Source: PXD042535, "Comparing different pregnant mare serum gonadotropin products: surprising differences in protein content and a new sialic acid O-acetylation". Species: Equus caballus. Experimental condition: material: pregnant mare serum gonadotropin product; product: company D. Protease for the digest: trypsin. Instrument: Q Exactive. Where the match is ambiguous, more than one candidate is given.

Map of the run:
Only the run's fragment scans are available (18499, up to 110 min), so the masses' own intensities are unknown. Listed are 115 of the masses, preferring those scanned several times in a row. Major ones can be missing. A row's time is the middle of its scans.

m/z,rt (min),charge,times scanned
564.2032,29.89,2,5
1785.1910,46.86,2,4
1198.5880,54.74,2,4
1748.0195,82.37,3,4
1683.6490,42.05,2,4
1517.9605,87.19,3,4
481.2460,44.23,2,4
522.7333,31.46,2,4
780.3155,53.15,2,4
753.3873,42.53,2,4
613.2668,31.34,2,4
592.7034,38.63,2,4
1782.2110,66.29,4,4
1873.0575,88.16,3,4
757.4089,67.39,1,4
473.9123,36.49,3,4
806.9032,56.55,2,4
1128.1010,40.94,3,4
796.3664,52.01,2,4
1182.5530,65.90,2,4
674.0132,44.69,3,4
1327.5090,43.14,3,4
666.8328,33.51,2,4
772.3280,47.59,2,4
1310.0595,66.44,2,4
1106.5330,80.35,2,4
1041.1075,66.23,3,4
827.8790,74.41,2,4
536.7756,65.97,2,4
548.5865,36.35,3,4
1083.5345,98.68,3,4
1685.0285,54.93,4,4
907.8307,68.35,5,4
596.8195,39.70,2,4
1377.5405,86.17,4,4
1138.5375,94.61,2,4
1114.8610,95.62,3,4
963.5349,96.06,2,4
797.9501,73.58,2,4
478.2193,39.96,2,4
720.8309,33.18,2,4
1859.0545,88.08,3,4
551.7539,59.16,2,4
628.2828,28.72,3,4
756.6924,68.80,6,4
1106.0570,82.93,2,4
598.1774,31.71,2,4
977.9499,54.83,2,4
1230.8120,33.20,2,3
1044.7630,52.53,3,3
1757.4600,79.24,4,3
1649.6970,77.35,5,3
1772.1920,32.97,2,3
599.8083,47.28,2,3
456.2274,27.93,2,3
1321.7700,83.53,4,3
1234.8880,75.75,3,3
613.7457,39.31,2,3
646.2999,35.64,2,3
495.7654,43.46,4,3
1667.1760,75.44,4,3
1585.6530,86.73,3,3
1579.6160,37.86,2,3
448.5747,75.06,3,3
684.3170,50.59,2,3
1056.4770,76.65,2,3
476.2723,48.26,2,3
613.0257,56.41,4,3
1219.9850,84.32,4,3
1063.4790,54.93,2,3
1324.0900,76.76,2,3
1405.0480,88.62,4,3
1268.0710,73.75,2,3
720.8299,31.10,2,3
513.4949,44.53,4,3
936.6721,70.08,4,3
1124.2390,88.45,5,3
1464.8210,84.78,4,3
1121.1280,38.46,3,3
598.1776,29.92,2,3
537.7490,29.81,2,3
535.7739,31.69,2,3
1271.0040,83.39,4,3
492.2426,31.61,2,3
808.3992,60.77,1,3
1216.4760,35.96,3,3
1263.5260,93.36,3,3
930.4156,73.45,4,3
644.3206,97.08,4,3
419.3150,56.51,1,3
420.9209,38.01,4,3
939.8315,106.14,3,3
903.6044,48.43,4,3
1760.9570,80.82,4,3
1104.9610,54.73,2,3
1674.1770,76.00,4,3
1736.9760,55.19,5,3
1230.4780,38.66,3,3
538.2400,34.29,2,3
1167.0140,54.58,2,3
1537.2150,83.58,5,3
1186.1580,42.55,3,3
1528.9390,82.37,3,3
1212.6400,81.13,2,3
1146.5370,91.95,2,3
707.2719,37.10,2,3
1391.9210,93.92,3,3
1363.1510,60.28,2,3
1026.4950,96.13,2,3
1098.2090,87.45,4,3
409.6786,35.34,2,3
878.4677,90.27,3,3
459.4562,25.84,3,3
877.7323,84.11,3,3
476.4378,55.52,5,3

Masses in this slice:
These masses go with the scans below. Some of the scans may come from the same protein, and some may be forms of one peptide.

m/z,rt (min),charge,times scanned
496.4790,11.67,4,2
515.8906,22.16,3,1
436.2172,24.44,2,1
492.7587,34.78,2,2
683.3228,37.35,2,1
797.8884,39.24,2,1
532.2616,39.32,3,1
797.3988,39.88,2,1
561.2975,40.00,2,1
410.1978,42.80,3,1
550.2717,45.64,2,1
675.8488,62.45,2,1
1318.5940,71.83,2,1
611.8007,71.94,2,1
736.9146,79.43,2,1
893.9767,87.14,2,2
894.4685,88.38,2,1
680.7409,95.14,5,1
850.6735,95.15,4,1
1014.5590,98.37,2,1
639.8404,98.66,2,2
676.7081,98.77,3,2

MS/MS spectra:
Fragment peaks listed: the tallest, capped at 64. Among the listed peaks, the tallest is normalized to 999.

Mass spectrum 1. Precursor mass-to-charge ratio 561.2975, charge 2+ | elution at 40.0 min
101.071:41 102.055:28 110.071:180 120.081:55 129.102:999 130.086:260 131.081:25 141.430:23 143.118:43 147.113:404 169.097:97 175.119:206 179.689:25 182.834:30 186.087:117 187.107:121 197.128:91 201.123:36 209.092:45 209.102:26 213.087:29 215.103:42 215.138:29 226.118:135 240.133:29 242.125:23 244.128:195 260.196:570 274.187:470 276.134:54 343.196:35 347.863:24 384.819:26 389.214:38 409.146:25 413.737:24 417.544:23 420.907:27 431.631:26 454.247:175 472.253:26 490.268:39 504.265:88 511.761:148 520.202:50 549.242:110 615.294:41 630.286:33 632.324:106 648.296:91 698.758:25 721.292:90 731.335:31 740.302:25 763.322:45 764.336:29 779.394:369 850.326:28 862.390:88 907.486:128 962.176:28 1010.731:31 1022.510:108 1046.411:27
Assigned peaks:
147.113  y_1 +K
260.196  y_2 +I
504.265  y_4 +ED
632.324  y_5 +Q
779.394  y_6 +F
907.486  y_7 +K
454.247  y_7(2+)
1022.510  y_8 +D
511.761  y_8(2+)
215.103  b_2 +VD
343.196  b_3 +K
490.268  b_4 +F
862.390  b_7 +QED
129.102  y_1-H2O
130.086  y_1-NH3
615.294  y_5-NH3
472.253  b_4-H2O
187.107  a_2
244.128  internal DK
276.134  internal FQ
520.202  internal FQED
101.071  imm(Q)
102.055  imm(E)
120.081  imm(F)
Top hit: VDKFQEDIK
Match probability: 99%
Protein: a variant or close relative of Serpin family A member 1 (SERPINA1, F7CYP1)

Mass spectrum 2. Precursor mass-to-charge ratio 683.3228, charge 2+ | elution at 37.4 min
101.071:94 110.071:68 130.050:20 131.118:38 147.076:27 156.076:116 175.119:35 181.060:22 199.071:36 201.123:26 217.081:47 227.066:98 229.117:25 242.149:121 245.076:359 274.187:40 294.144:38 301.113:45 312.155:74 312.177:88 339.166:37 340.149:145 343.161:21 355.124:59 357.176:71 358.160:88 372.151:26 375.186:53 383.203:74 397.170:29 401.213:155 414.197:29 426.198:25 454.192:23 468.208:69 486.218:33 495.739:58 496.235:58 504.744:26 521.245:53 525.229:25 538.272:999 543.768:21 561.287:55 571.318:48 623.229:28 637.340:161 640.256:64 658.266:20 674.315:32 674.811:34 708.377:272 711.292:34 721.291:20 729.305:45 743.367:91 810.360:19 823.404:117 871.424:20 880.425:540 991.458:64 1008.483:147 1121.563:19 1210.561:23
Assigned peaks:
156.076  y_1 +H
312.177  y_2 +R
538.272  y_4 +PE
637.340  y_5 +V
708.377  y_6 +A
823.404  y_7 +D
880.425  y_8 +G
1008.483  y_9 +Q
504.744  y_9(2+)
1121.563  y_10 +L
561.287  y_10(2+)
245.076  b_2 +ED
358.160  b_3 +L
486.218  b_4 +Q
658.266  b_6 +GD
729.305  b_7 +A
1210.561  b_11
521.245  y_4-NH3
991.458  y_9-NH3
495.739  y_9-H2O(2+)
496.235  y_9-NH3(2+)
227.066  b_2-H2O
340.149  b_3-H2O
468.208  b_4-H2O
525.229  b_5-H2O
640.256  b_6-H2O
711.292  b_7-H2O
810.360  b_8-H2O
217.081  a_2
674.315  precursor-H2O(2+)
674.811  precursor-NH3(2+)
201.123  internal DL-CO
229.117  internal DL
242.149  internal LQ
301.113  internal QGD
343.161  internal GDAV
357.176  internal DLQ
372.151  internal QGDA
383.203  internal PER
414.197  internal DLQG
101.071  imm(Q)
110.071  imm(H)
Top hit: EDLQGDAVPERH
Match probability: 99%
Protein: Serpin family A member 1 (SERPINA1, F7CYP1)

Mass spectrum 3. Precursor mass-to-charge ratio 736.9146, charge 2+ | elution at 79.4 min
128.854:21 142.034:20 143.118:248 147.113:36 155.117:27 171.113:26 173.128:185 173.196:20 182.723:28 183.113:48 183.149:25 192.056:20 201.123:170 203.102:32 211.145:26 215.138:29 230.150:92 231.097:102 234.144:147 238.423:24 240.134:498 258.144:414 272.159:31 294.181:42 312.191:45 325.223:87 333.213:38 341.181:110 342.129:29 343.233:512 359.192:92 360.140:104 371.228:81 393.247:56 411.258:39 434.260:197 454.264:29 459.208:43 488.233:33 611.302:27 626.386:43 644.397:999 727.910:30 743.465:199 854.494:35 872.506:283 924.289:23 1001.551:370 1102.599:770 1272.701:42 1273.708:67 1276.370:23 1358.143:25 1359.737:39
Assigned peaks:
147.113  y_1 +K
234.144  y_2 +S
333.213  y_3 +V
434.260  y_4 +T
644.397  y_6 +PL
743.465  y_7 +V
872.506  y_8 +E
1001.551  y_9 +E
1102.599  y_10 +T
1272.701  y_12 +GI
1359.737  y_13 +S
201.123  b_2 +LS
258.144  b_3 +G
371.228  b_4 +I
626.386  y_6-H2O
854.494  y_8-H2O
183.113  b_2-H2O
240.134  b_3-H2O
454.264  b_5-H2O
173.128  a_2
230.150  a_3
343.233  a_4
727.910  precursor-H2O(2+)
143.118  internal GI-CO
171.113  internal GI
183.149  internal PL-CO
203.102  internal TE-CO
211.145  internal PL
215.138  internal IT
231.097  internal TE
272.159  internal GIT
294.181  internal PLT-H2O
312.191  internal PLT
342.129  internal TEE-H2O
359.192  internal SGIT
360.140  internal TEE
411.258  internal VPLT
459.208  internal TEEV
Top hit: LSGITEEVPLTVSK
Match probability: 99%
Protein: a variant or close relative of Serpin family A member 1 (SERPINA1, F7CYP1)

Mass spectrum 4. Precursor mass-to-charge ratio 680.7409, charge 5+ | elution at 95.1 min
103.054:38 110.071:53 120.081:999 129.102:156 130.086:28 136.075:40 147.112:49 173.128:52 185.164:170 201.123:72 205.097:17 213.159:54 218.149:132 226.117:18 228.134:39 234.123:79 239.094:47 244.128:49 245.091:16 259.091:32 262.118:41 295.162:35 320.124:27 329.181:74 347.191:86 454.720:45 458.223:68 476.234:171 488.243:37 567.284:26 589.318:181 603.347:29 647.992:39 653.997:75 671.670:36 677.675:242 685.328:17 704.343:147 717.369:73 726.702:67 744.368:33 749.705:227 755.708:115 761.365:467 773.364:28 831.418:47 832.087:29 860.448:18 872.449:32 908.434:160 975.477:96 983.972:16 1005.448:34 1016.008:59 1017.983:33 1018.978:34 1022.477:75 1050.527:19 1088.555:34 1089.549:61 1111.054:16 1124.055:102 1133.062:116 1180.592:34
Assigned peaks:
147.112  y_1 +K
218.149  y_2 +A
347.191  y_3 +E
476.234  y_4 +E
589.318  y_5 +I
295.162  y_5(2+)
704.343  y_6 +D
761.365  y_7 +G
908.434  y_8 +F
454.720  y_8(2+)
1022.477  y_9 +N
685.328  y_12(2+) +FSI
213.159  b_2 +LV
603.347  b_5 +DKF
860.448  b_7 +QE
975.477  b_8 +D
488.243  b_8(2+)
1088.555  b_9 +I
872.449  b_14(2+)
653.997  b_16(3+) +SE
1016.008  b_17(2+) +A
677.675  b_17(3+)
1089.549  b_18(2+) +F
726.702  b_18(3+)
1133.062  b_19(2+) +S
755.708  b_19(3+)
831.418  b_21(3+) +IN
129.102  y_1-H2O
130.086  y_1-NH3
201.123  y_2-NH3
329.181  y_3-H2O
458.223  y_4-H2O
1005.448  y_9-NH3
1124.055  b_19-H2O(2+)
1180.592  b_20-H2O(2+)
185.164  a_2
205.097  internal FG
228.134  internal NL
234.123  internal NF-CO
244.128  internal DK
259.091  internal EE
262.118  internal NF
320.124  internal FGD
110.071  imm(H)
120.081  imm(F)
136.075  imm(Y)
Top hit: LVDKFQEDIKNLYHSEAFSINFGDIEEAK
Match probability: 99%
Protein: a variant or close relative of Serpin family A member 1 (SERPINA1, F7CYP1)

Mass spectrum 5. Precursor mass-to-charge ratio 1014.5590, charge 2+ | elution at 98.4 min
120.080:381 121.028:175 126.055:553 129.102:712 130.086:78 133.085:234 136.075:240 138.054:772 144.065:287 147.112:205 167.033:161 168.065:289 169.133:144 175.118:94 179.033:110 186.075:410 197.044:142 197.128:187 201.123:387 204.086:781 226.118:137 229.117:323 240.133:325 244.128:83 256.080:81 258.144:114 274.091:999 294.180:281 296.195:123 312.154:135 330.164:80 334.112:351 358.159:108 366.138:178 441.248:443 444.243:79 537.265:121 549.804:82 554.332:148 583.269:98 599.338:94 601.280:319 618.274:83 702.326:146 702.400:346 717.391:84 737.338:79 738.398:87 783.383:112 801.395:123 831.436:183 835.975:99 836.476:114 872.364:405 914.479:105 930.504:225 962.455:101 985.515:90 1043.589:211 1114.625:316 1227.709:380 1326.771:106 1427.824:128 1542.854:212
Assigned peaks:
147.112  y_1 +K
294.180  y_2 +F
441.248  y_3 +F
554.332  y_4 +I
717.391  y_5 +Y
831.436  y_6 +N
930.504  y_7 +V
1043.589  y_8 +L
1114.625  y_9 +A
1227.709  y_10 +L
1326.771  y_11 +V
1427.824  y_12 +T
1542.854  y_13 +D
835.975  y_14(2+) +K
229.117  b_2 +DL
358.159  b_3 +E
601.280  b_5 +KD
702.326  b_6 +T
801.395  b_7 +V
914.479  b_8 +L
985.515  b_9 +A
549.804  b_10(2+) +L
599.338  b_11(2+) +V
129.102  y_1-H2O
130.086  y_1-NH3
583.269  b_5-H2O
783.383  b_7-H2O
201.123  a_2
330.164  a_3
444.243  internal KDTV
120.080  imm(F)
136.075  imm(Y)
836.476  y_14(2+) 13C
Top hit: DLEKDTVLALVNYIFFK
Match probability: 99%
Protein: a variant or close relative of Serpin family A member 1 (SERPINA1, F7CYP1)

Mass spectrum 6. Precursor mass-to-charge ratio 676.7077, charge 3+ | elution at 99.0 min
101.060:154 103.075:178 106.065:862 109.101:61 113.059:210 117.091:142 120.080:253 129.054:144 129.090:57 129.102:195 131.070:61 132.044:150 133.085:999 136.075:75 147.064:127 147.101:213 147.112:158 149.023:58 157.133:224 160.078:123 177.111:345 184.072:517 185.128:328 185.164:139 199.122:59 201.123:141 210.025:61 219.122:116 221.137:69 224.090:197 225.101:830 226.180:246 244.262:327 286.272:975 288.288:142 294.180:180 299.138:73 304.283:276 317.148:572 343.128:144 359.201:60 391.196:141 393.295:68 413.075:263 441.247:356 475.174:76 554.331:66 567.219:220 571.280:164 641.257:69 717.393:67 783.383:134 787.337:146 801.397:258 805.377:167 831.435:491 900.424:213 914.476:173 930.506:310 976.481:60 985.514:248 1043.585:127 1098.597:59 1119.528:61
Same neutral mass as scan 5, at another charge. Recurring here: that scan's y_1, y_2, y_3, y_4, y_5, y_6, y_7 and y_8.
Assigned peaks:
147.112  y_1 +K
294.180  y_2 +F
441.247  y_3 +F
554.331  y_4 +I
717.393  y_5 +Y
359.201  y_5(2+)
831.435  y_6 +N
930.506  y_7 +V
1043.585  y_8 +L
801.397  b_7
914.476  b_8 +L
985.514  b_9 +A
1098.597  b_10 +L
129.102  y_1-H2O
783.383  b_7-H2O
201.123  a_2
391.196  internal NYI
120.080  imm(F)
136.075  imm(Y)
Top hit: DLEKDTVLALVNYIFFK
Match probability: 99%
Protein: a variant or close relative of Serpin family A member 1 (SERPINA1, F7CYP1)

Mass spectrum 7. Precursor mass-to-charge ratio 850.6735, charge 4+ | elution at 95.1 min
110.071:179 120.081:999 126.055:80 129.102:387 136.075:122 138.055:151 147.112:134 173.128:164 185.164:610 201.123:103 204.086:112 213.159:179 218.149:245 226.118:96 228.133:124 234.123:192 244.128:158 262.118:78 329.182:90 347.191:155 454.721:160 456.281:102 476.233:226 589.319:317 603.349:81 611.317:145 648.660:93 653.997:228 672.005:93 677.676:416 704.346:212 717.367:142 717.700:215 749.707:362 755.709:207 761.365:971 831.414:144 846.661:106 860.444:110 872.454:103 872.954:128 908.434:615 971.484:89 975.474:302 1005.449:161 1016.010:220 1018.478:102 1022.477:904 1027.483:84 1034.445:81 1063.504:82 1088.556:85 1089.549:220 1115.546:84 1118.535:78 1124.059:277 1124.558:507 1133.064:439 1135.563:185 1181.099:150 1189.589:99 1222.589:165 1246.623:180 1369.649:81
The same neutral mass as scan 4, in a different charge state and at about the same time. The peaks in common include that scan's y_3, y_4, y_5, y_6, y_7, y_8, y_8(2+) and y_9.
Assigned peaks:
147.112  y_1 +K
218.149  y_2 +A
347.191  y_3 +E
476.233  y_4 +E
589.319  y_5 +I
704.346  y_6 +D
761.365  y_7 +G
908.434  y_8 +F
454.721  y_8(2+)
1022.477  y_9 +N
1135.563  y_10 +I
1222.589  y_11 +S
1369.649  y_12 +F
213.159  b_2 +LV
456.281  b_4 +DK
603.349  b_5 +F
860.444  b_7 +QE
975.474  b_8 +D
1088.556  b_9 +I
872.454  b_14(2+)
653.997  b_16(3+) +SE
1016.010  b_17(2+) +A
677.676  b_17(3+)
1089.549  b_18(2+) +F
1133.064  b_19(2+) +S
755.709  b_19(3+)
1246.623  b_21(2+) +IN
831.414  b_21(3+)
129.102  y_1-H2O
201.123  y_2-NH3
329.182  y_3-H2O
1005.449  y_9-NH3
1118.535  y_10-NH3
971.484  b_16-H2O(2+)
1124.059  b_19-H2O(2+)
1181.099  b_20-NH3(2+)
185.164  a_2
228.133  internal NL
234.123  internal NF-CO
244.128  internal DK
262.118  internal NF
110.071  imm(H)
120.081  imm(F)
136.075  imm(Y)
872.954  b_14(2+) 13C
1124.558  b_19-H2O(2+) 13C
Top hit: LVDKFQEDIKNLYHSEAFSINFGDIEEAK
Match probability: 99%
Protein: a variant or close relative of Serpin family A member 1 (SERPINA1, F7CYP1)

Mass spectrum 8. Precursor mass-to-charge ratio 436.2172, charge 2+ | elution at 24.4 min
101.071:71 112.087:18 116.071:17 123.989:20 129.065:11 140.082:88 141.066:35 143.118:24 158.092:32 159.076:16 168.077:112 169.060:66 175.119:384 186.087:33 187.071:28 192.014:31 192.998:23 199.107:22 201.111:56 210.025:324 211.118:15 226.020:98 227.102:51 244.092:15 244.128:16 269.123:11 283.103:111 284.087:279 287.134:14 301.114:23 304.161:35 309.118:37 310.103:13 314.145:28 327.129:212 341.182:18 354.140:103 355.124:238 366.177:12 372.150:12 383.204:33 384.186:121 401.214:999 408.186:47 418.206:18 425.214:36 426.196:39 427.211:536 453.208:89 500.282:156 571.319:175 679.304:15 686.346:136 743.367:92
Assigned peaks:
175.119  y_1 +R
304.161  y_2 +E
401.214  y_3 +P
500.282  y_4 +V
571.319  y_5 +A
686.346  y_6 +D
743.367  y_7 +G
186.087  b_2 +QG
301.114  b_3 +D
372.150  b_4 +A
287.134  y_2-NH3
383.204  y_3-H2O
384.186  y_3-NH3
168.077  b_2-H2O
169.060  b_2-NH3
283.103  b_3-H2O
284.087  b_3-NH3
354.140  b_4-H2O
355.124  b_4-NH3
453.208  b_5-H2O
679.304  b_7-H2O
101.071  a_1
158.092  a_2
427.211  precursor-H2O(2+)
159.076  internal DA-CO
187.071  internal DA
199.107  internal PE-CO
227.102  internal PE
244.092  internal GDA
112.087  imm(R-NH3)
Top hit: QGDAVPER
Match probability: 99%
Protein: Serpin family A member 1 (SERPINA1, F7CYP1)

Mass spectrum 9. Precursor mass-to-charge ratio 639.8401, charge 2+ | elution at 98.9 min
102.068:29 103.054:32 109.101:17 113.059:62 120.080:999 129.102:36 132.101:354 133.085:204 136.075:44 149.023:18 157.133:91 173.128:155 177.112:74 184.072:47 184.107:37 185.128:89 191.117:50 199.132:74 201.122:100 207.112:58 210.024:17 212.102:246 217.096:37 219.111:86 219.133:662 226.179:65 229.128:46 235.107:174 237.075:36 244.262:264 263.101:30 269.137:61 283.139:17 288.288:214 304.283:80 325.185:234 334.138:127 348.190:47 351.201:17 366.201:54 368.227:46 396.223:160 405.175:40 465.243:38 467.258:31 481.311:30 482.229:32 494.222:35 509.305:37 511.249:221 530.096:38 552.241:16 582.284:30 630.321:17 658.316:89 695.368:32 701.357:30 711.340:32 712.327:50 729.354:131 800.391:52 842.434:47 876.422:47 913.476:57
Assigned peaks:
132.101  y_1 +L
219.133  y_2 +S
366.201  y_3 +F
185.128  b_2 +IA
396.223  b_4 +PN
509.305  b_5 +L
695.368  b_7 +AD
842.434  b_8 +F
913.476  b_9 +A
201.122  y_2-H2O
348.190  y_3-H2O
157.133  a_2
368.227  a_4
481.311  a_5
184.107  internal PN-CO
191.117  internal FA-CO
207.112  internal FS-CO
212.102  internal PN
217.096  internal FS-H2O
219.111  internal FA
235.107  internal FS
263.101  internal DF
283.139  internal APN
325.185  internal PNL
334.138  internal ADF
405.175  internal ADFA
511.249  internal PNLAD
658.316  internal PNLADF
120.080  imm(F)
Top hit: IAPNLADFAFSL
Match probability: 99%
Protein: Serpin family A member 1 (SERPINA1, F7CYP1)

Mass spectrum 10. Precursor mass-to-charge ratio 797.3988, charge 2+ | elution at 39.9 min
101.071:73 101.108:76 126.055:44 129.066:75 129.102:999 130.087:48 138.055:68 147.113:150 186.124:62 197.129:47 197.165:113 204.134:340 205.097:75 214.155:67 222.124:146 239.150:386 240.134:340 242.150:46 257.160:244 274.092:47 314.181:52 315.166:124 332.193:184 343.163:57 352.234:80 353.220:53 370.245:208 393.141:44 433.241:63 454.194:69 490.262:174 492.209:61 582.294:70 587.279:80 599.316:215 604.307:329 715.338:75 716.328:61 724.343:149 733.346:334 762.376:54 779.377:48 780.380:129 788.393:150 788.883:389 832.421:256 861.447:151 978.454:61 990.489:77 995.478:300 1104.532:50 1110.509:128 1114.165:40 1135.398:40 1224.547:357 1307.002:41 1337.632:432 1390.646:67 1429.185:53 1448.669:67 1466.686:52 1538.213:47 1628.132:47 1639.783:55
Assigned peaks:
147.113  y_1 +K
204.134  y_2 +G
332.193  y_3 +Q
433.241  y_4 +T
490.262  y_5 +G
604.307  y_6 +N
733.346  y_7 +E
832.421  y_8 +V
995.478  y_9 +Y
1110.509  y_10 +D
1224.547  y_11 +N
1337.632  y_12 +I
257.160  b_2 +KQ
370.245  b_3 +I
599.316  b_5 +ND
762.376  b_6 +Y
861.447  b_7 +V
990.489  b_8 +E
1104.532  b_9 +N
724.343  b_13(2+)
129.102  y_1-H2O
130.087  y_1-NH3
186.124  y_2-H2O
314.181  y_3-H2O
315.166  y_3-NH3
587.279  y_6-NH3
715.338  y_7-H2O
716.328  y_7-NH3
978.454  y_9-NH3
1448.669  y_13-NH3
239.150  b_2-H2O
240.134  b_2-NH3
352.234  b_3-H2O
353.220  b_3-NH3
582.294  b_5-NH3
101.108  a_1
788.393  precursor-H2O(2+)
788.883  precursor-NH3(2+)
214.155  internal QI-CO
242.150  internal QI
343.163  internal IND
393.141  internal NDY
492.209  internal NDYV
101.071  imm(Q)
Top hit: KQINDYVENGTQGK
Match probability: 99%
Protein: a variant or close relative of Serpin family A member 1 (SERPINA1, F7CYP1)

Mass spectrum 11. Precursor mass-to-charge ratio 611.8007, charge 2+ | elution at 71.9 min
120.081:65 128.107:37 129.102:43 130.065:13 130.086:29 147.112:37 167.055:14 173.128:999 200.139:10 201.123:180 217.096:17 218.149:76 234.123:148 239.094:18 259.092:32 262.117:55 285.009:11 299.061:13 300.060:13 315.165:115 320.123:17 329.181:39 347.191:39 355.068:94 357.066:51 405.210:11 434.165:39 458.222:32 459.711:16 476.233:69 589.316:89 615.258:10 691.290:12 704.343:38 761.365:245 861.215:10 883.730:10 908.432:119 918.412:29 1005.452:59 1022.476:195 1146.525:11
Relative to scan 7, the neutral mass is about 2177.08 Da lighter. Recurring here: scan 7's y_2, y_3, y_4, y_5, y_6, y_7, y_8 and y_9.
Assigned peaks:
147.112  y_1 +K
218.149  y_2 +A
347.191  y_3 +E
476.233  y_4 +E
589.316  y_5 +I
704.343  y_6 +D
761.365  y_7 +G
908.432  y_8 +F
1022.476  y_9 +N
201.123  b_2 +SI
315.165  b_3 +N
1005.452  b_9
129.102  y_1-H2O
130.086  y_1-NH3
200.139  y_2-H2O
329.181  y_3-H2O
458.222  y_4-H2O
173.128  a_2
234.123  internal NF-CO
259.092  internal EE
262.117  internal NF
320.123  internal FGD
434.165  internal NFGD
120.081  imm(F)
Top hit: SINFGDIEEAK
Match probability: 99%
Protein: a variant or close relative of Serpin family A member 1 (SERPINA1, F7CYP1)

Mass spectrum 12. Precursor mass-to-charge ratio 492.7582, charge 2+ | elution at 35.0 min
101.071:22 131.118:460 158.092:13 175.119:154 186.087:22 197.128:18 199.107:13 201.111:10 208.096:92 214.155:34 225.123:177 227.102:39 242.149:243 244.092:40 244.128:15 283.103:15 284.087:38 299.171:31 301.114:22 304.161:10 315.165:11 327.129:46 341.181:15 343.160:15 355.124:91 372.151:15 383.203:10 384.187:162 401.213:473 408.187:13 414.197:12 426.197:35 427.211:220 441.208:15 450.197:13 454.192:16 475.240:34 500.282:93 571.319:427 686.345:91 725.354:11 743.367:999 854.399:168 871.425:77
Relative to scan 8, the neutral mass is about 113.08 Da heavier. Recurring here: scan 8's y_1, y_2, y_3, y_4, y_5, y_6 and y_7. Shifted by that mass: scan 8's b_2 to 299.171 (b_3 here), b_3 to 414.197 (b_4 here).
Assigned peaks:
175.119  y_1 +R
304.161  y_2 +E
401.213  y_3 +P
500.282  y_4 +V
571.319  y_5 +A
686.345  y_6 +D
743.367  y_7 +G
871.425  y_8 +Q
242.149  b_2 +LQ
299.171  b_3 +G
414.197  b_4 +D
158.092  y_1-NH3
383.203  y_3-H2O
384.187  y_3-NH3
725.354  y_7-H2O
854.399  y_8-NH3
427.211  y_8-H2O(2+)
225.123  b_2-NH3
214.155  a_2
186.087  internal QG
197.128  internal VP
199.107  internal PE-CO
227.102  internal PE
244.092  internal GDA
301.114  internal QGD
343.160  internal GDAV
372.151  internal QGDA
101.071  imm(Q)
Top hit: LQGDAVPER
Match probability: 99%
Protein: Serpin family A member 1 (SERPINA1, F7CYP1)

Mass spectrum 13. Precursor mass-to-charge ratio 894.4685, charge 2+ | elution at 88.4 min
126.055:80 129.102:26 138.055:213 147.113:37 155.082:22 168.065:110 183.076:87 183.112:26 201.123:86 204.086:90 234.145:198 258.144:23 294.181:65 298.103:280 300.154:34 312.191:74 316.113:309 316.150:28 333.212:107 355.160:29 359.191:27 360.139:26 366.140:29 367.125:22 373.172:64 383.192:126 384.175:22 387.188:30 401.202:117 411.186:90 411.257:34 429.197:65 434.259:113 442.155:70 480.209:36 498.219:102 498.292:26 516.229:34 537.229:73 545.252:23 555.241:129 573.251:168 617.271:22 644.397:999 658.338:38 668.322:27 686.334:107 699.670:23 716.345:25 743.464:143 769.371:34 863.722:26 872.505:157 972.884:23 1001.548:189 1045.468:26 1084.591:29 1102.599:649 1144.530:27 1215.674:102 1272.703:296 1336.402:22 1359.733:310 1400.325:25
Compared with scan 3, the neutral mass is about 315.11 Da heavier. Recurring here: that scan's y_4, y_6, y_7, y_8, y_9, y_10, y_12 and y_13. Shifted by that mass: scan 3's b_2 to 516.229 (b_5 here), b_3 to 573.251 (b_6 here), b_4 to 686.334 (b_7 here).
Assigned peaks:
147.113  y_1 +K
234.145  y_2 +S
333.212  y_3 +V
434.259  y_4 +T
644.397  y_6 +PL
743.464  y_7 +V
872.505  y_8 +E
1001.548  y_9 +E
1102.599  y_10 +T
1215.674  y_11 +I
1272.703  y_12 +G
1359.733  y_13 +S
316.113  b_3 +Q[+0.9840]AD
429.197  b_4 +L
516.229  b_5 +S
573.251  b_6 +G
686.334  b_7 +I
1045.468  b_10 +TEE
1144.530  b_11 +V
129.102  y_1-H2O
1084.591  y_10-H2O
183.076  b_2-H2O
298.103  b_3-H2O
411.186  b_4-H2O
498.219  b_5-H2O
555.241  b_6-H2O
668.322  b_7-H2O
769.371  b_8-H2O
401.202  a_4
545.252  a_6
658.338  a_7
183.112  internal LS-H2O
201.123  internal LS
258.144  internal LSG
294.181  internal PLT-H2O
300.154  internal ADL
312.191  internal PLT
316.150  internal DLS
359.191  internal SGIT
360.139  internal TEE
373.172  internal DLSG
387.188  internal ADLS
411.257  internal VPLT
498.292  internal PLTVS
Top hit: Q[+0.9840]ADLSGITEEVPLTVSK
Match probability: 99%
Protein: a variant or close relative of Serpin family A member 1 (SERPINA1, F7CYP1)

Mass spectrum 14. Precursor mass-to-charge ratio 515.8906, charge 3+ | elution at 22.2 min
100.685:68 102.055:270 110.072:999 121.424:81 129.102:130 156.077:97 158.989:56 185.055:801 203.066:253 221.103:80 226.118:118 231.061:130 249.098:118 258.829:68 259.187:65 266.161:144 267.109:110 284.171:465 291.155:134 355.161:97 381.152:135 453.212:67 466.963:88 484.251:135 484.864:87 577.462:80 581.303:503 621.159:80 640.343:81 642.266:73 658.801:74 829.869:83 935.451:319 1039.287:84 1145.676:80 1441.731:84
Assigned peaks:
284.171  y_2 +HK
484.251  y_4 +AE
581.303  y_5 +P
291.155  y_5(2+)
935.451  y_8 +PQE
231.061  b_2 +DD
129.102  y_1-H2O
266.161  y_2-H2O
203.066  a_2
226.118  internal PQ
249.098  internal EH-H2O
267.109  internal EH
355.161  internal PQE
381.152  internal NEH
102.055  imm(E)
110.072  imm(H)
Top hit: DDNEHPQEPAEHK
Match probability: 90%
Protein: Serpin family A member 1 (SERPINA1, F7CYP1)

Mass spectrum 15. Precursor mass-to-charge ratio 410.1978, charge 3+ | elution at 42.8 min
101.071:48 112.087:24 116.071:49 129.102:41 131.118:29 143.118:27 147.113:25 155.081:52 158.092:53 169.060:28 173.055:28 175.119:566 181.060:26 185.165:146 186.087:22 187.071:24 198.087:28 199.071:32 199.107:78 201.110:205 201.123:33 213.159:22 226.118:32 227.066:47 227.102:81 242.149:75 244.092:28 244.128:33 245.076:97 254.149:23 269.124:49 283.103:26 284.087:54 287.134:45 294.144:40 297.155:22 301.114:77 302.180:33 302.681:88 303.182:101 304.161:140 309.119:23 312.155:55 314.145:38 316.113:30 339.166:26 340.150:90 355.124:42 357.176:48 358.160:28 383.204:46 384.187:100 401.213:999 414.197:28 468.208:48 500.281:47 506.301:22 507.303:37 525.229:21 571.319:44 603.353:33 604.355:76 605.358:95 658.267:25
Compared with scan 2, this peptide measures about 137.06 Da lighter. Shared peaks include scan 2's b_2, b_3 and b_6. Shifted by that mass: that scan's y_2 to 175.119 (y_1 here), y_4 to 401.213 (y_3 here), y_5 to 500.281 (y_4 here), y_6 to 571.319 (y_5 here).
Assigned peaks:
175.119  y_1 +R
304.161  y_2 +E
401.213  y_3 +P
201.110  y_3(2+)
500.281  y_4 +V
571.319  y_5 +A
245.076  b_2 +ED
358.160  b_3 +L
658.267  b_6 +QGD
158.092  y_1-NH3
287.134  y_2-NH3
383.204  y_3-H2O
384.187  y_3-NH3
227.066  b_2-H2O
340.150  b_3-H2O
468.208  b_4-H2O
525.229  b_5-H2O
173.055  internal GD
186.087  internal QG
187.071  internal DA
199.107  internal PE-CO
227.102  internal PE
242.149  internal LQ
244.092  internal GDA
301.114  internal QGD
357.176  internal DLQ
414.197  internal DLQG
101.071  imm(Q)
112.087  imm(R-NH3)
Top hit: EDLQGDAVPER
Match probability: 99%
Protein: Serpin family A member 1 (SERPINA1, F7CYP1)

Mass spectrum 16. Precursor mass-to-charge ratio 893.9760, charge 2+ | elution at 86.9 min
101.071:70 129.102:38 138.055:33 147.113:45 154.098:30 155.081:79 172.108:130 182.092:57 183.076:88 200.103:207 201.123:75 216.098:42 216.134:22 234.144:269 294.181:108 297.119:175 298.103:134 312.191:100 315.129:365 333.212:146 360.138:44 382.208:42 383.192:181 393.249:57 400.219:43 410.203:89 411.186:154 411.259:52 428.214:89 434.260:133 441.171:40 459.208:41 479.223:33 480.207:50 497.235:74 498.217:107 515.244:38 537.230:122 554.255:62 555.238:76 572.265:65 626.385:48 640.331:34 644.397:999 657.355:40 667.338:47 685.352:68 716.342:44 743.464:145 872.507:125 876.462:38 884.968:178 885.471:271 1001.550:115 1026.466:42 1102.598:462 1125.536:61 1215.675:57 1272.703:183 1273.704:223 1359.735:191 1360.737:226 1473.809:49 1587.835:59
Compared with scan 13, the neutral mass is about 0.98 Da lighter. The peaks in common include scan 13's y_6, y_7, y_8, y_9, y_10, y_11, y_12 and y_13. Shifted by that mass: that scan's b_3 to 315.129, b_4 to 428.214, b_5 to 515.244, b_6 to 572.265, b_7 to 685.352.
Assigned peaks:
147.113  y_1 +K
234.144  y_2 +S
333.212  y_3 +V
434.260  y_4 +T
644.397  y_6 +PL
743.464  y_7 +V
872.507  y_8 +E
1001.550  y_9 +E
1102.598  y_10 +T
1215.675  y_11 +I
1272.703  y_12 +G
1359.735  y_13 +S
1587.835  y_15 +DL
200.103  b_2 +QA
315.129  b_3 +D
428.214  b_4 +L
515.244  b_5 +S
572.265  b_6 +G
685.352  b_7 +I
129.102  y_1-H2O
216.134  y_2-H2O
626.385  y_6-H2O
182.092  b_2-H2O
183.076  b_2-NH3
297.119  b_3-H2O
298.103  b_3-NH3
410.203  b_4-H2O
411.186  b_4-NH3
497.235  b_5-H2O
498.217  b_5-NH3
554.255  b_6-H2O
555.238  b_6-NH3
667.338  b_7-H2O
1026.466  b_10-H2O
1125.536  b_11-H2O
101.071  a_1
172.108  a_2
400.219  a_4
657.355  a_7
884.968  precursor-H2O(2+)
201.123  internal LS
294.181  internal PLT-H2O
312.191  internal PLT
360.138  internal TEE
411.259  internal VPLT
459.208  internal TEEV
885.471  precursor-H2O(2+) 13C
1273.704  y_12 13C
1360.737  y_13 13C
Top hit: QADLSGITEEVPLTVSK
Match probability: 99%
Protein: a variant or close relative of Serpin family A member 1 (SERPINA1, F7CYP1)

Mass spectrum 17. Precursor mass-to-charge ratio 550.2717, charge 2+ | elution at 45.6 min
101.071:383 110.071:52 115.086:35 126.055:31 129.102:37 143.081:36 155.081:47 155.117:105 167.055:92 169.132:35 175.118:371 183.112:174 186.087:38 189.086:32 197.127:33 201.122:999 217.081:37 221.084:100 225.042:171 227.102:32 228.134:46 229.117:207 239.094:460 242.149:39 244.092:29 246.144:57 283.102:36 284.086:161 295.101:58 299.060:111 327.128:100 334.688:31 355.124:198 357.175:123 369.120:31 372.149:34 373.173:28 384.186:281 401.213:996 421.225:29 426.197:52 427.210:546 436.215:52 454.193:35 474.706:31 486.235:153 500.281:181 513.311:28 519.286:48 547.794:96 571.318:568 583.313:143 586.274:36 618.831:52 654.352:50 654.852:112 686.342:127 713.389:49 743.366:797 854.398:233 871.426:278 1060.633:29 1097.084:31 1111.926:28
Against scan 12, the neutral mass is about 115.03 Da heavier. Shared peaks include scan 12's y_1, y_3, y_4, y_5, y_6, y_7 and y_8. Moved by the same mass: scan 12's b_2 to 357.175 (b_3 here).
Assigned peaks:
175.118  y_1 +R
401.213  y_3 +PE
500.281  y_4 +V
571.318  y_5 +A
686.342  y_6 +D
743.366  y_7 +G
871.426  y_8 +Q
436.215  y_8(2+)
229.117  b_2 +DL
357.175  b_3 +Q
384.186  y_3-NH3
854.398  y_8-NH3
427.210  y_8-H2O(2+)
201.122  a_2
169.132  internal VP-CO
186.087  internal QG
197.127  internal VP
227.102  internal PE
242.149  internal LQ
244.092  internal GDA
372.149  internal QGDA
101.071  imm(Q)
Top hit: DLQGDAVPER
Match probability: 99%
Protein: Serpin family A member 1 (SERPINA1, F7CYP1)

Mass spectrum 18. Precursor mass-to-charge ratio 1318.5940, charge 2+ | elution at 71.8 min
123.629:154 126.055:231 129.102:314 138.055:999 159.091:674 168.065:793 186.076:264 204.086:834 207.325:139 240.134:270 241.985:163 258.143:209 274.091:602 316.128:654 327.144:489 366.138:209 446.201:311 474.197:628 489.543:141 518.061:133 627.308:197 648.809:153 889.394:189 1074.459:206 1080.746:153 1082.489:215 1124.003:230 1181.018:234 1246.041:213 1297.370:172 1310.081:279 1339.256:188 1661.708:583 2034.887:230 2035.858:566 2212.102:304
Assigned peaks:
627.308  y_5
889.394  y_7 +DF
2034.887  y_17
474.197  b_4
1181.018  b_20(2+)
129.102  y_1-H2O
258.143  y_2-H2O
327.144  b_3-H2O
446.201  a_4
1310.081  precursor-NH3(2+)
159.091  imm(W)
Top hit: GTWEKPFEPESTTEQDFHVDEK
Match probability: 90%
Protein: a variant or close relative of Serpin family A member 1 (SERPINA1, F7CYP1)

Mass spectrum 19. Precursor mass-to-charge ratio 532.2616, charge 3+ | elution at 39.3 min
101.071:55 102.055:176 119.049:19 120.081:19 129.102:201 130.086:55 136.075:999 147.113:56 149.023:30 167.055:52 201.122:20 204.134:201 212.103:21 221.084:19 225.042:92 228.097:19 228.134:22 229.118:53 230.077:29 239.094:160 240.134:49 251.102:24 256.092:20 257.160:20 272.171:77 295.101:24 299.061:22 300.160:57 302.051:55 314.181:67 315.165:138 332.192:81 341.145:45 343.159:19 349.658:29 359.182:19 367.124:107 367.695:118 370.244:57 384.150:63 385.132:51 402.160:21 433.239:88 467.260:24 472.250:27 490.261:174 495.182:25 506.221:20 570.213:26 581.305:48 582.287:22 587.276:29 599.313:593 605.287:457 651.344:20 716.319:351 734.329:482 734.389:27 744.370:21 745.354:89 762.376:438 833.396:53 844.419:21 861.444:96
Compared with scan 10, the neutral mass is about 0.98 Da heavier. Recurring here: scan 10's b_5, b_6, b_7, y_1, y_2, y_3, y_4 and y_5. Moved by the same mass: that scan's y_6 to 605.287, y_7 to 734.329, y_8 to 833.396.
Assigned peaks:
147.113  y_1 +K
204.134  y_2 +G
332.192  y_3 +Q
433.239  y_4 +T
490.261  y_5 +G
605.287  y_6 +N[+0.9840]
734.329  y_7 +E
833.396  y_8 +V
257.160  b_2 +KQ
370.244  b_3 +I
599.313  b_5 +ND
300.160  b_5(2+)
762.376  b_6 +Y
861.444  b_7 +V
129.102  y_1-H2O
130.086  y_1-NH3
314.181  y_3-H2O
315.165  y_3-NH3
472.250  y_5-H2O
587.276  y_6-H2O
716.319  y_7-H2O
240.134  b_2-NH3
120.081  b_2-H2O(2+)
467.260  b_4-NH3
581.305  b_5-H2O
582.287  b_5-NH3
744.370  b_6-H2O
745.354  b_6-NH3
844.419  b_7-NH3
201.122  internal VE-CO
228.134  internal IN
229.118  internal VE
230.077  internal ND
343.159  internal IND
402.160  internal N[+0.9840]GTQ
506.221  internal INDY
101.071  imm(Q)
102.055  imm(E)
136.075  imm(Y)
Top hit: KQINDYVEN[+0.9840]GTQGK
Match probability: 99%
Protein: a variant or close relative of Serpin family A member 1 (SERPINA1, F7CYP1)

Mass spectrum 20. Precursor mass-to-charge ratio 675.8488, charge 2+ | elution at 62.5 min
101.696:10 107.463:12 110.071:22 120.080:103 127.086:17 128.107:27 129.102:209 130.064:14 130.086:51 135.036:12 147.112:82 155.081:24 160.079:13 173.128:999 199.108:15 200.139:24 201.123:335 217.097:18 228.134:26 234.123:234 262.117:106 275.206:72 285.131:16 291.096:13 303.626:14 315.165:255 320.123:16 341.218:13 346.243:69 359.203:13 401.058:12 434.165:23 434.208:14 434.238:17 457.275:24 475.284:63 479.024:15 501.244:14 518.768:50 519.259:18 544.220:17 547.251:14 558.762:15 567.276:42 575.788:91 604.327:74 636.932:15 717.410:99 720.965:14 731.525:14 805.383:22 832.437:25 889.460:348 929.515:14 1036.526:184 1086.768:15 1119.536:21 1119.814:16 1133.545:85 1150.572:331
Relative to scan 11, the neutral mass is about 128.10 Da heavier. Shared peaks include scan 11's b_2, b_3 and y_1. Moved by the same mass: scan 11's y_2 to 346.243 (y_3 here), y_3 to 475.284 (y_4 here), y_4 to 604.327 (y_5 here), y_5 to 717.410 (y_6 here), y_6 to 832.437 (y_7 here).
Assigned peaks:
147.112  y_1 +K
275.206  y_2 +K
346.243  y_3 +A
475.284  y_4 +E
604.327  y_5 +E
717.410  y_6 +I
832.437  y_7 +D
889.460  y_8 +G
1036.526  y_9 +F
518.768  y_9(2+)
1150.572  y_10 +N
575.788  y_10(2+)
201.123  b_2 +SI
315.165  b_3 +N
519.259  b_5 +FG
129.102  y_1-H2O
130.086  y_1-NH3
457.275  y_4-H2O
1133.545  y_10-NH3
567.276  y_10-NH3(2+)
501.244  b_5-H2O
173.128  a_2
200.139  internal AK
228.134  internal IN
234.123  internal NF-CO
262.117  internal NF
320.123  internal FGD
434.165  internal NFGD
120.080  imm(F)
Top hit: SINFGDIEEAKK
Match probability: 99%
Protein: a variant or close relative of Serpin family A member 1 (SERPINA1, F7CYP1)

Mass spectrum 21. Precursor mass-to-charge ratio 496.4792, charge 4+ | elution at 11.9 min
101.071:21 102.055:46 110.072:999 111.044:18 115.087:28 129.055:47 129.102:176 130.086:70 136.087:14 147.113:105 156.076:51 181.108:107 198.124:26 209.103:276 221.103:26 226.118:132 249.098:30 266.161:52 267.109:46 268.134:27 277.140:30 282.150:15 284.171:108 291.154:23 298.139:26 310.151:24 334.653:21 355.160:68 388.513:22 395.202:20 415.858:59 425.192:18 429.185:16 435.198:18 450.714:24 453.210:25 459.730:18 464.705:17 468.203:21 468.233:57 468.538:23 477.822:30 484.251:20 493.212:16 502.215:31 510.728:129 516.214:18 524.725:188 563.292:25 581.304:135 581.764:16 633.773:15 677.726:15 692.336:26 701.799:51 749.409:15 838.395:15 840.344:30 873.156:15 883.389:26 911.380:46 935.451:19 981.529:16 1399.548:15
Compared with scan 14, this peptide measures about 437.24 Da heavier. Shared peaks include that scan's y_2, y_4, y_5, y_5(2+) and y_8.
Assigned peaks:
147.113  y_1 +K
284.171  y_2 +H
484.251  y_4 +AE
581.304  y_5 +P
291.154  y_5(2+)
838.395  y_7 +QE
935.451  y_8 +P
468.233  y_8(2+)
209.103  b_2 +HA
310.151  b_3 +T
277.140  b_5(2+) +KD
334.653  b_6(2+) +D
911.380  b_8 +NE
524.725  b_9(2+) +H
425.192  b_11(3+) +PQ
701.799  b_12(2+) +E
468.203  b_12(3+)
129.102  y_1-H2O
130.086  y_1-NH3
266.161  y_2-H2O
395.202  y_3-H2O
563.292  y_5-H2O
282.150  y_5-H2O(2+)
692.336  y_6-H2O
268.134  b_5-H2O(2+)
516.214  b_9-NH3(2+)
181.108  a_2
883.389  a_8
198.124  internal PQ-CO
226.118  internal PQ
249.098  internal EH-H2O
267.109  internal EH
298.139  internal EPA
355.160  internal PQE
435.198  internal PAEH
101.071  imm(Q)
102.055  imm(E)
110.072  imm(H)
468.538  b_12(3+) 13C
Top hit: HATKDDNEHPQEPAEHK
Match probability: 99%
Protein: Serpin family A member 1 (SERPINA1, F7CYP1)

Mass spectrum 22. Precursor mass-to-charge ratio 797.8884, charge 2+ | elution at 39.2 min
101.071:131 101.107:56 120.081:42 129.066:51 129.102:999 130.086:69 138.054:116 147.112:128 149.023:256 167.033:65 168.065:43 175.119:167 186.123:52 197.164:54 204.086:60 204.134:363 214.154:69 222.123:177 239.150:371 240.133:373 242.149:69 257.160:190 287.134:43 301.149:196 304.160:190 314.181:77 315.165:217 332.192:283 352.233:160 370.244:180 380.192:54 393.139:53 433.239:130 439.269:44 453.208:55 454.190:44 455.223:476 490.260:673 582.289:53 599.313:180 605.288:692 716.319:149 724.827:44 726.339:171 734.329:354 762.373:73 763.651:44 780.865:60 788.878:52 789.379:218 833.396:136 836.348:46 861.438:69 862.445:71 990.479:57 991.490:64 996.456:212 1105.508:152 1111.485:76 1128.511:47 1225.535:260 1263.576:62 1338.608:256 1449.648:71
The same neutral mass as scan 19, in a different charge state and at about the same time. Shared peaks include scan 19's y_1, y_2, y_3, y_4, y_5, y_6, y_7 and y_8.
Assigned peaks:
147.112  y_1 +K
204.134  y_2 +G
332.192  y_3 +Q
433.239  y_4 +T
490.260  y_5 +G
605.288  y_6 +N[+0.9840]
734.329  y_7 +E
833.396  y_8 +V
996.456  y_9 +Y
1111.485  y_10 +D
1225.535  y_11 +N
1338.608  y_12 +I
257.160  b_2 +KQ
370.244  b_3 +I
599.313  b_5 +ND
762.373  b_6 +Y
861.438  b_7 +V
990.479  b_8 +E
1105.508  b_9 +N[+0.9840]
1263.576  b_11 +GT
724.827  b_13(2+) +QG
129.102  y_1-H2O
130.086  y_1-NH3
186.123  y_2-H2O
314.181  y_3-H2O
315.165  y_3-NH3
716.319  y_7-H2O
1449.648  y_13-NH3
239.150  b_2-H2O
240.133  b_2-NH3
352.233  b_3-H2O
582.289  b_5-NH3
101.107  a_1
788.878  precursor-H2O(2+)
789.379  precursor-NH3(2+)
214.154  internal QI-CO
242.149  internal QI
287.134  internal GTQ
393.139  internal NDY
101.071  imm(Q)
862.445  b_7 13C
991.490  b_8 13C
Top hit: KQINDYVEN[+0.9840]GTQGK
Match probability: 99%
Protein: a variant or close relative of Serpin family A member 1 (SERPINA1, F7CYP1)

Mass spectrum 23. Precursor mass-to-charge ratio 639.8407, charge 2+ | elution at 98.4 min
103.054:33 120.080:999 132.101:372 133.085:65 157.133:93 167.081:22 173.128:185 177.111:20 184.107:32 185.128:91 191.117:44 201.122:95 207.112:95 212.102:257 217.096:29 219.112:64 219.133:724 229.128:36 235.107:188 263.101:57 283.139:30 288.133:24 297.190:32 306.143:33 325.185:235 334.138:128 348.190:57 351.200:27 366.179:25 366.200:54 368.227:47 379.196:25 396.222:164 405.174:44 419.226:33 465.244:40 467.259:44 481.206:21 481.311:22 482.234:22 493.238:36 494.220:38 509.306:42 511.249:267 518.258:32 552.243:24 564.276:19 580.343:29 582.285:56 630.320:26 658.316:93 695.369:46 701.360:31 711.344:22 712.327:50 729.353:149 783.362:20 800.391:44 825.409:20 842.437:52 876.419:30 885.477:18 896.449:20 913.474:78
Same precursor as scan 9. Recurring here: scan 9's b_4, b_5, b_7, b_8, b_9, y_1, y_2 and y_3.
Assigned peaks:
132.101  y_1 +L
219.133  y_2 +S
366.200  y_3 +F
185.128  b_2 +IA
396.222  b_4 +PN
509.306  b_5 +L
580.343  b_6 +A
695.369  b_7 +D
842.437  b_8 +F
913.474  b_9 +A
201.122  y_2-H2O
348.190  y_3-H2O
419.226  y_4-H2O
379.196  b_4-NH3
825.409  b_8-NH3
896.449  b_9-NH3
157.133  a_2
368.227  a_4
481.311  a_5
885.477  a_9
184.107  internal PN-CO
191.117  internal FA-CO
207.112  internal FS-CO
212.102  internal PN
217.096  internal FS-H2O
219.112  internal FA
235.107  internal FS
263.101  internal DF
283.139  internal APN
288.133  internal AFS-H2O
306.143  internal AFS
325.185  internal PNL
334.138  internal ADF
366.179  internal FAF
405.174  internal ADFA
481.206  internal DFAF
511.249  internal PNLAD
658.316  internal PNLADF
120.080  imm(F)
Top hit: IAPNLADFAFSL
Match probability: 99%
Protein: Serpin family A member 1 (SERPINA1, F7CYP1)

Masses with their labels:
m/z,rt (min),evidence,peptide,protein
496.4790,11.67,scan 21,HATKDDNEHPQEPAEHK,SERPINA1
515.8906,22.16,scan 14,DDNEHPQEPAEHK,SERPINA1
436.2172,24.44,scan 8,QGDAVPER,SERPINA1
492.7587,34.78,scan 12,LQGDAVPER,SERPINA1
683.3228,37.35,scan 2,EDLQGDAVPERH,SERPINA1
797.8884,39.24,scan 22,KQINDYVEN[+0.9840]GTQGK,a variant or close relative of SERPINA1
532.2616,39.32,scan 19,KQINDYVEN[+0.9840]GTQGK,a variant or close relative of SERPINA1
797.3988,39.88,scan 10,KQINDYVENGTQGK,a variant or close relative of SERPINA1
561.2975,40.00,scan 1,VDKFQEDIK,a variant or close relative of SERPINA1
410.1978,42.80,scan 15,EDLQGDAVPER,SERPINA1
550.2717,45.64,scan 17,DLQGDAVPER,SERPINA1
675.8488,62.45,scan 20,SINFGDIEEAKK,a variant or close relative of SERPINA1
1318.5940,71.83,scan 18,GTWEKPFEPESTTEQDFHVDEK,a variant or close relative of SERPINA1
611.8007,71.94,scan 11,SINFGDIEEAK,a variant or close relative of SERPINA1
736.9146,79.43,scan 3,LSGITEEVPLTVSK,a variant or close relative of SERPINA1
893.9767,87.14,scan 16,QADLSGITEEVPLTVSK,a variant or close relative of SERPINA1
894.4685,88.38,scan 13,Q[+0.9840]ADLSGITEEVPLTVSK,a variant or close relative of SERPINA1
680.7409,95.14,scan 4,LVDKFQEDIKNLYHSEAFSINFGDIEEAK,a variant or close relative of SERPINA1
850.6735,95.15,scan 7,LVDKFQEDIKNLYHSEAFSINFGDIEEAK,a variant or close relative of SERPINA1
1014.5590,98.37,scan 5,DLEKDTVLALVNYIFFK,a variant or close relative of SERPINA1
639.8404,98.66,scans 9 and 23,IAPNLADFAFSL,SERPINA1
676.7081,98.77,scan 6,DLEKDTVLALVNYIFFK,a variant or close relative of SERPINA1

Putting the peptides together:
- Scans 1, 2, 3, 4, 5, 6, 7, 8, 9, 10, 11, 12, 13, 14, 15, 16, 17, 18, 19, 20, 21, 22 and 23: 17 peptides of Serpin family A member 1 (SERPINA1, F7CYP1) or of its close relatives.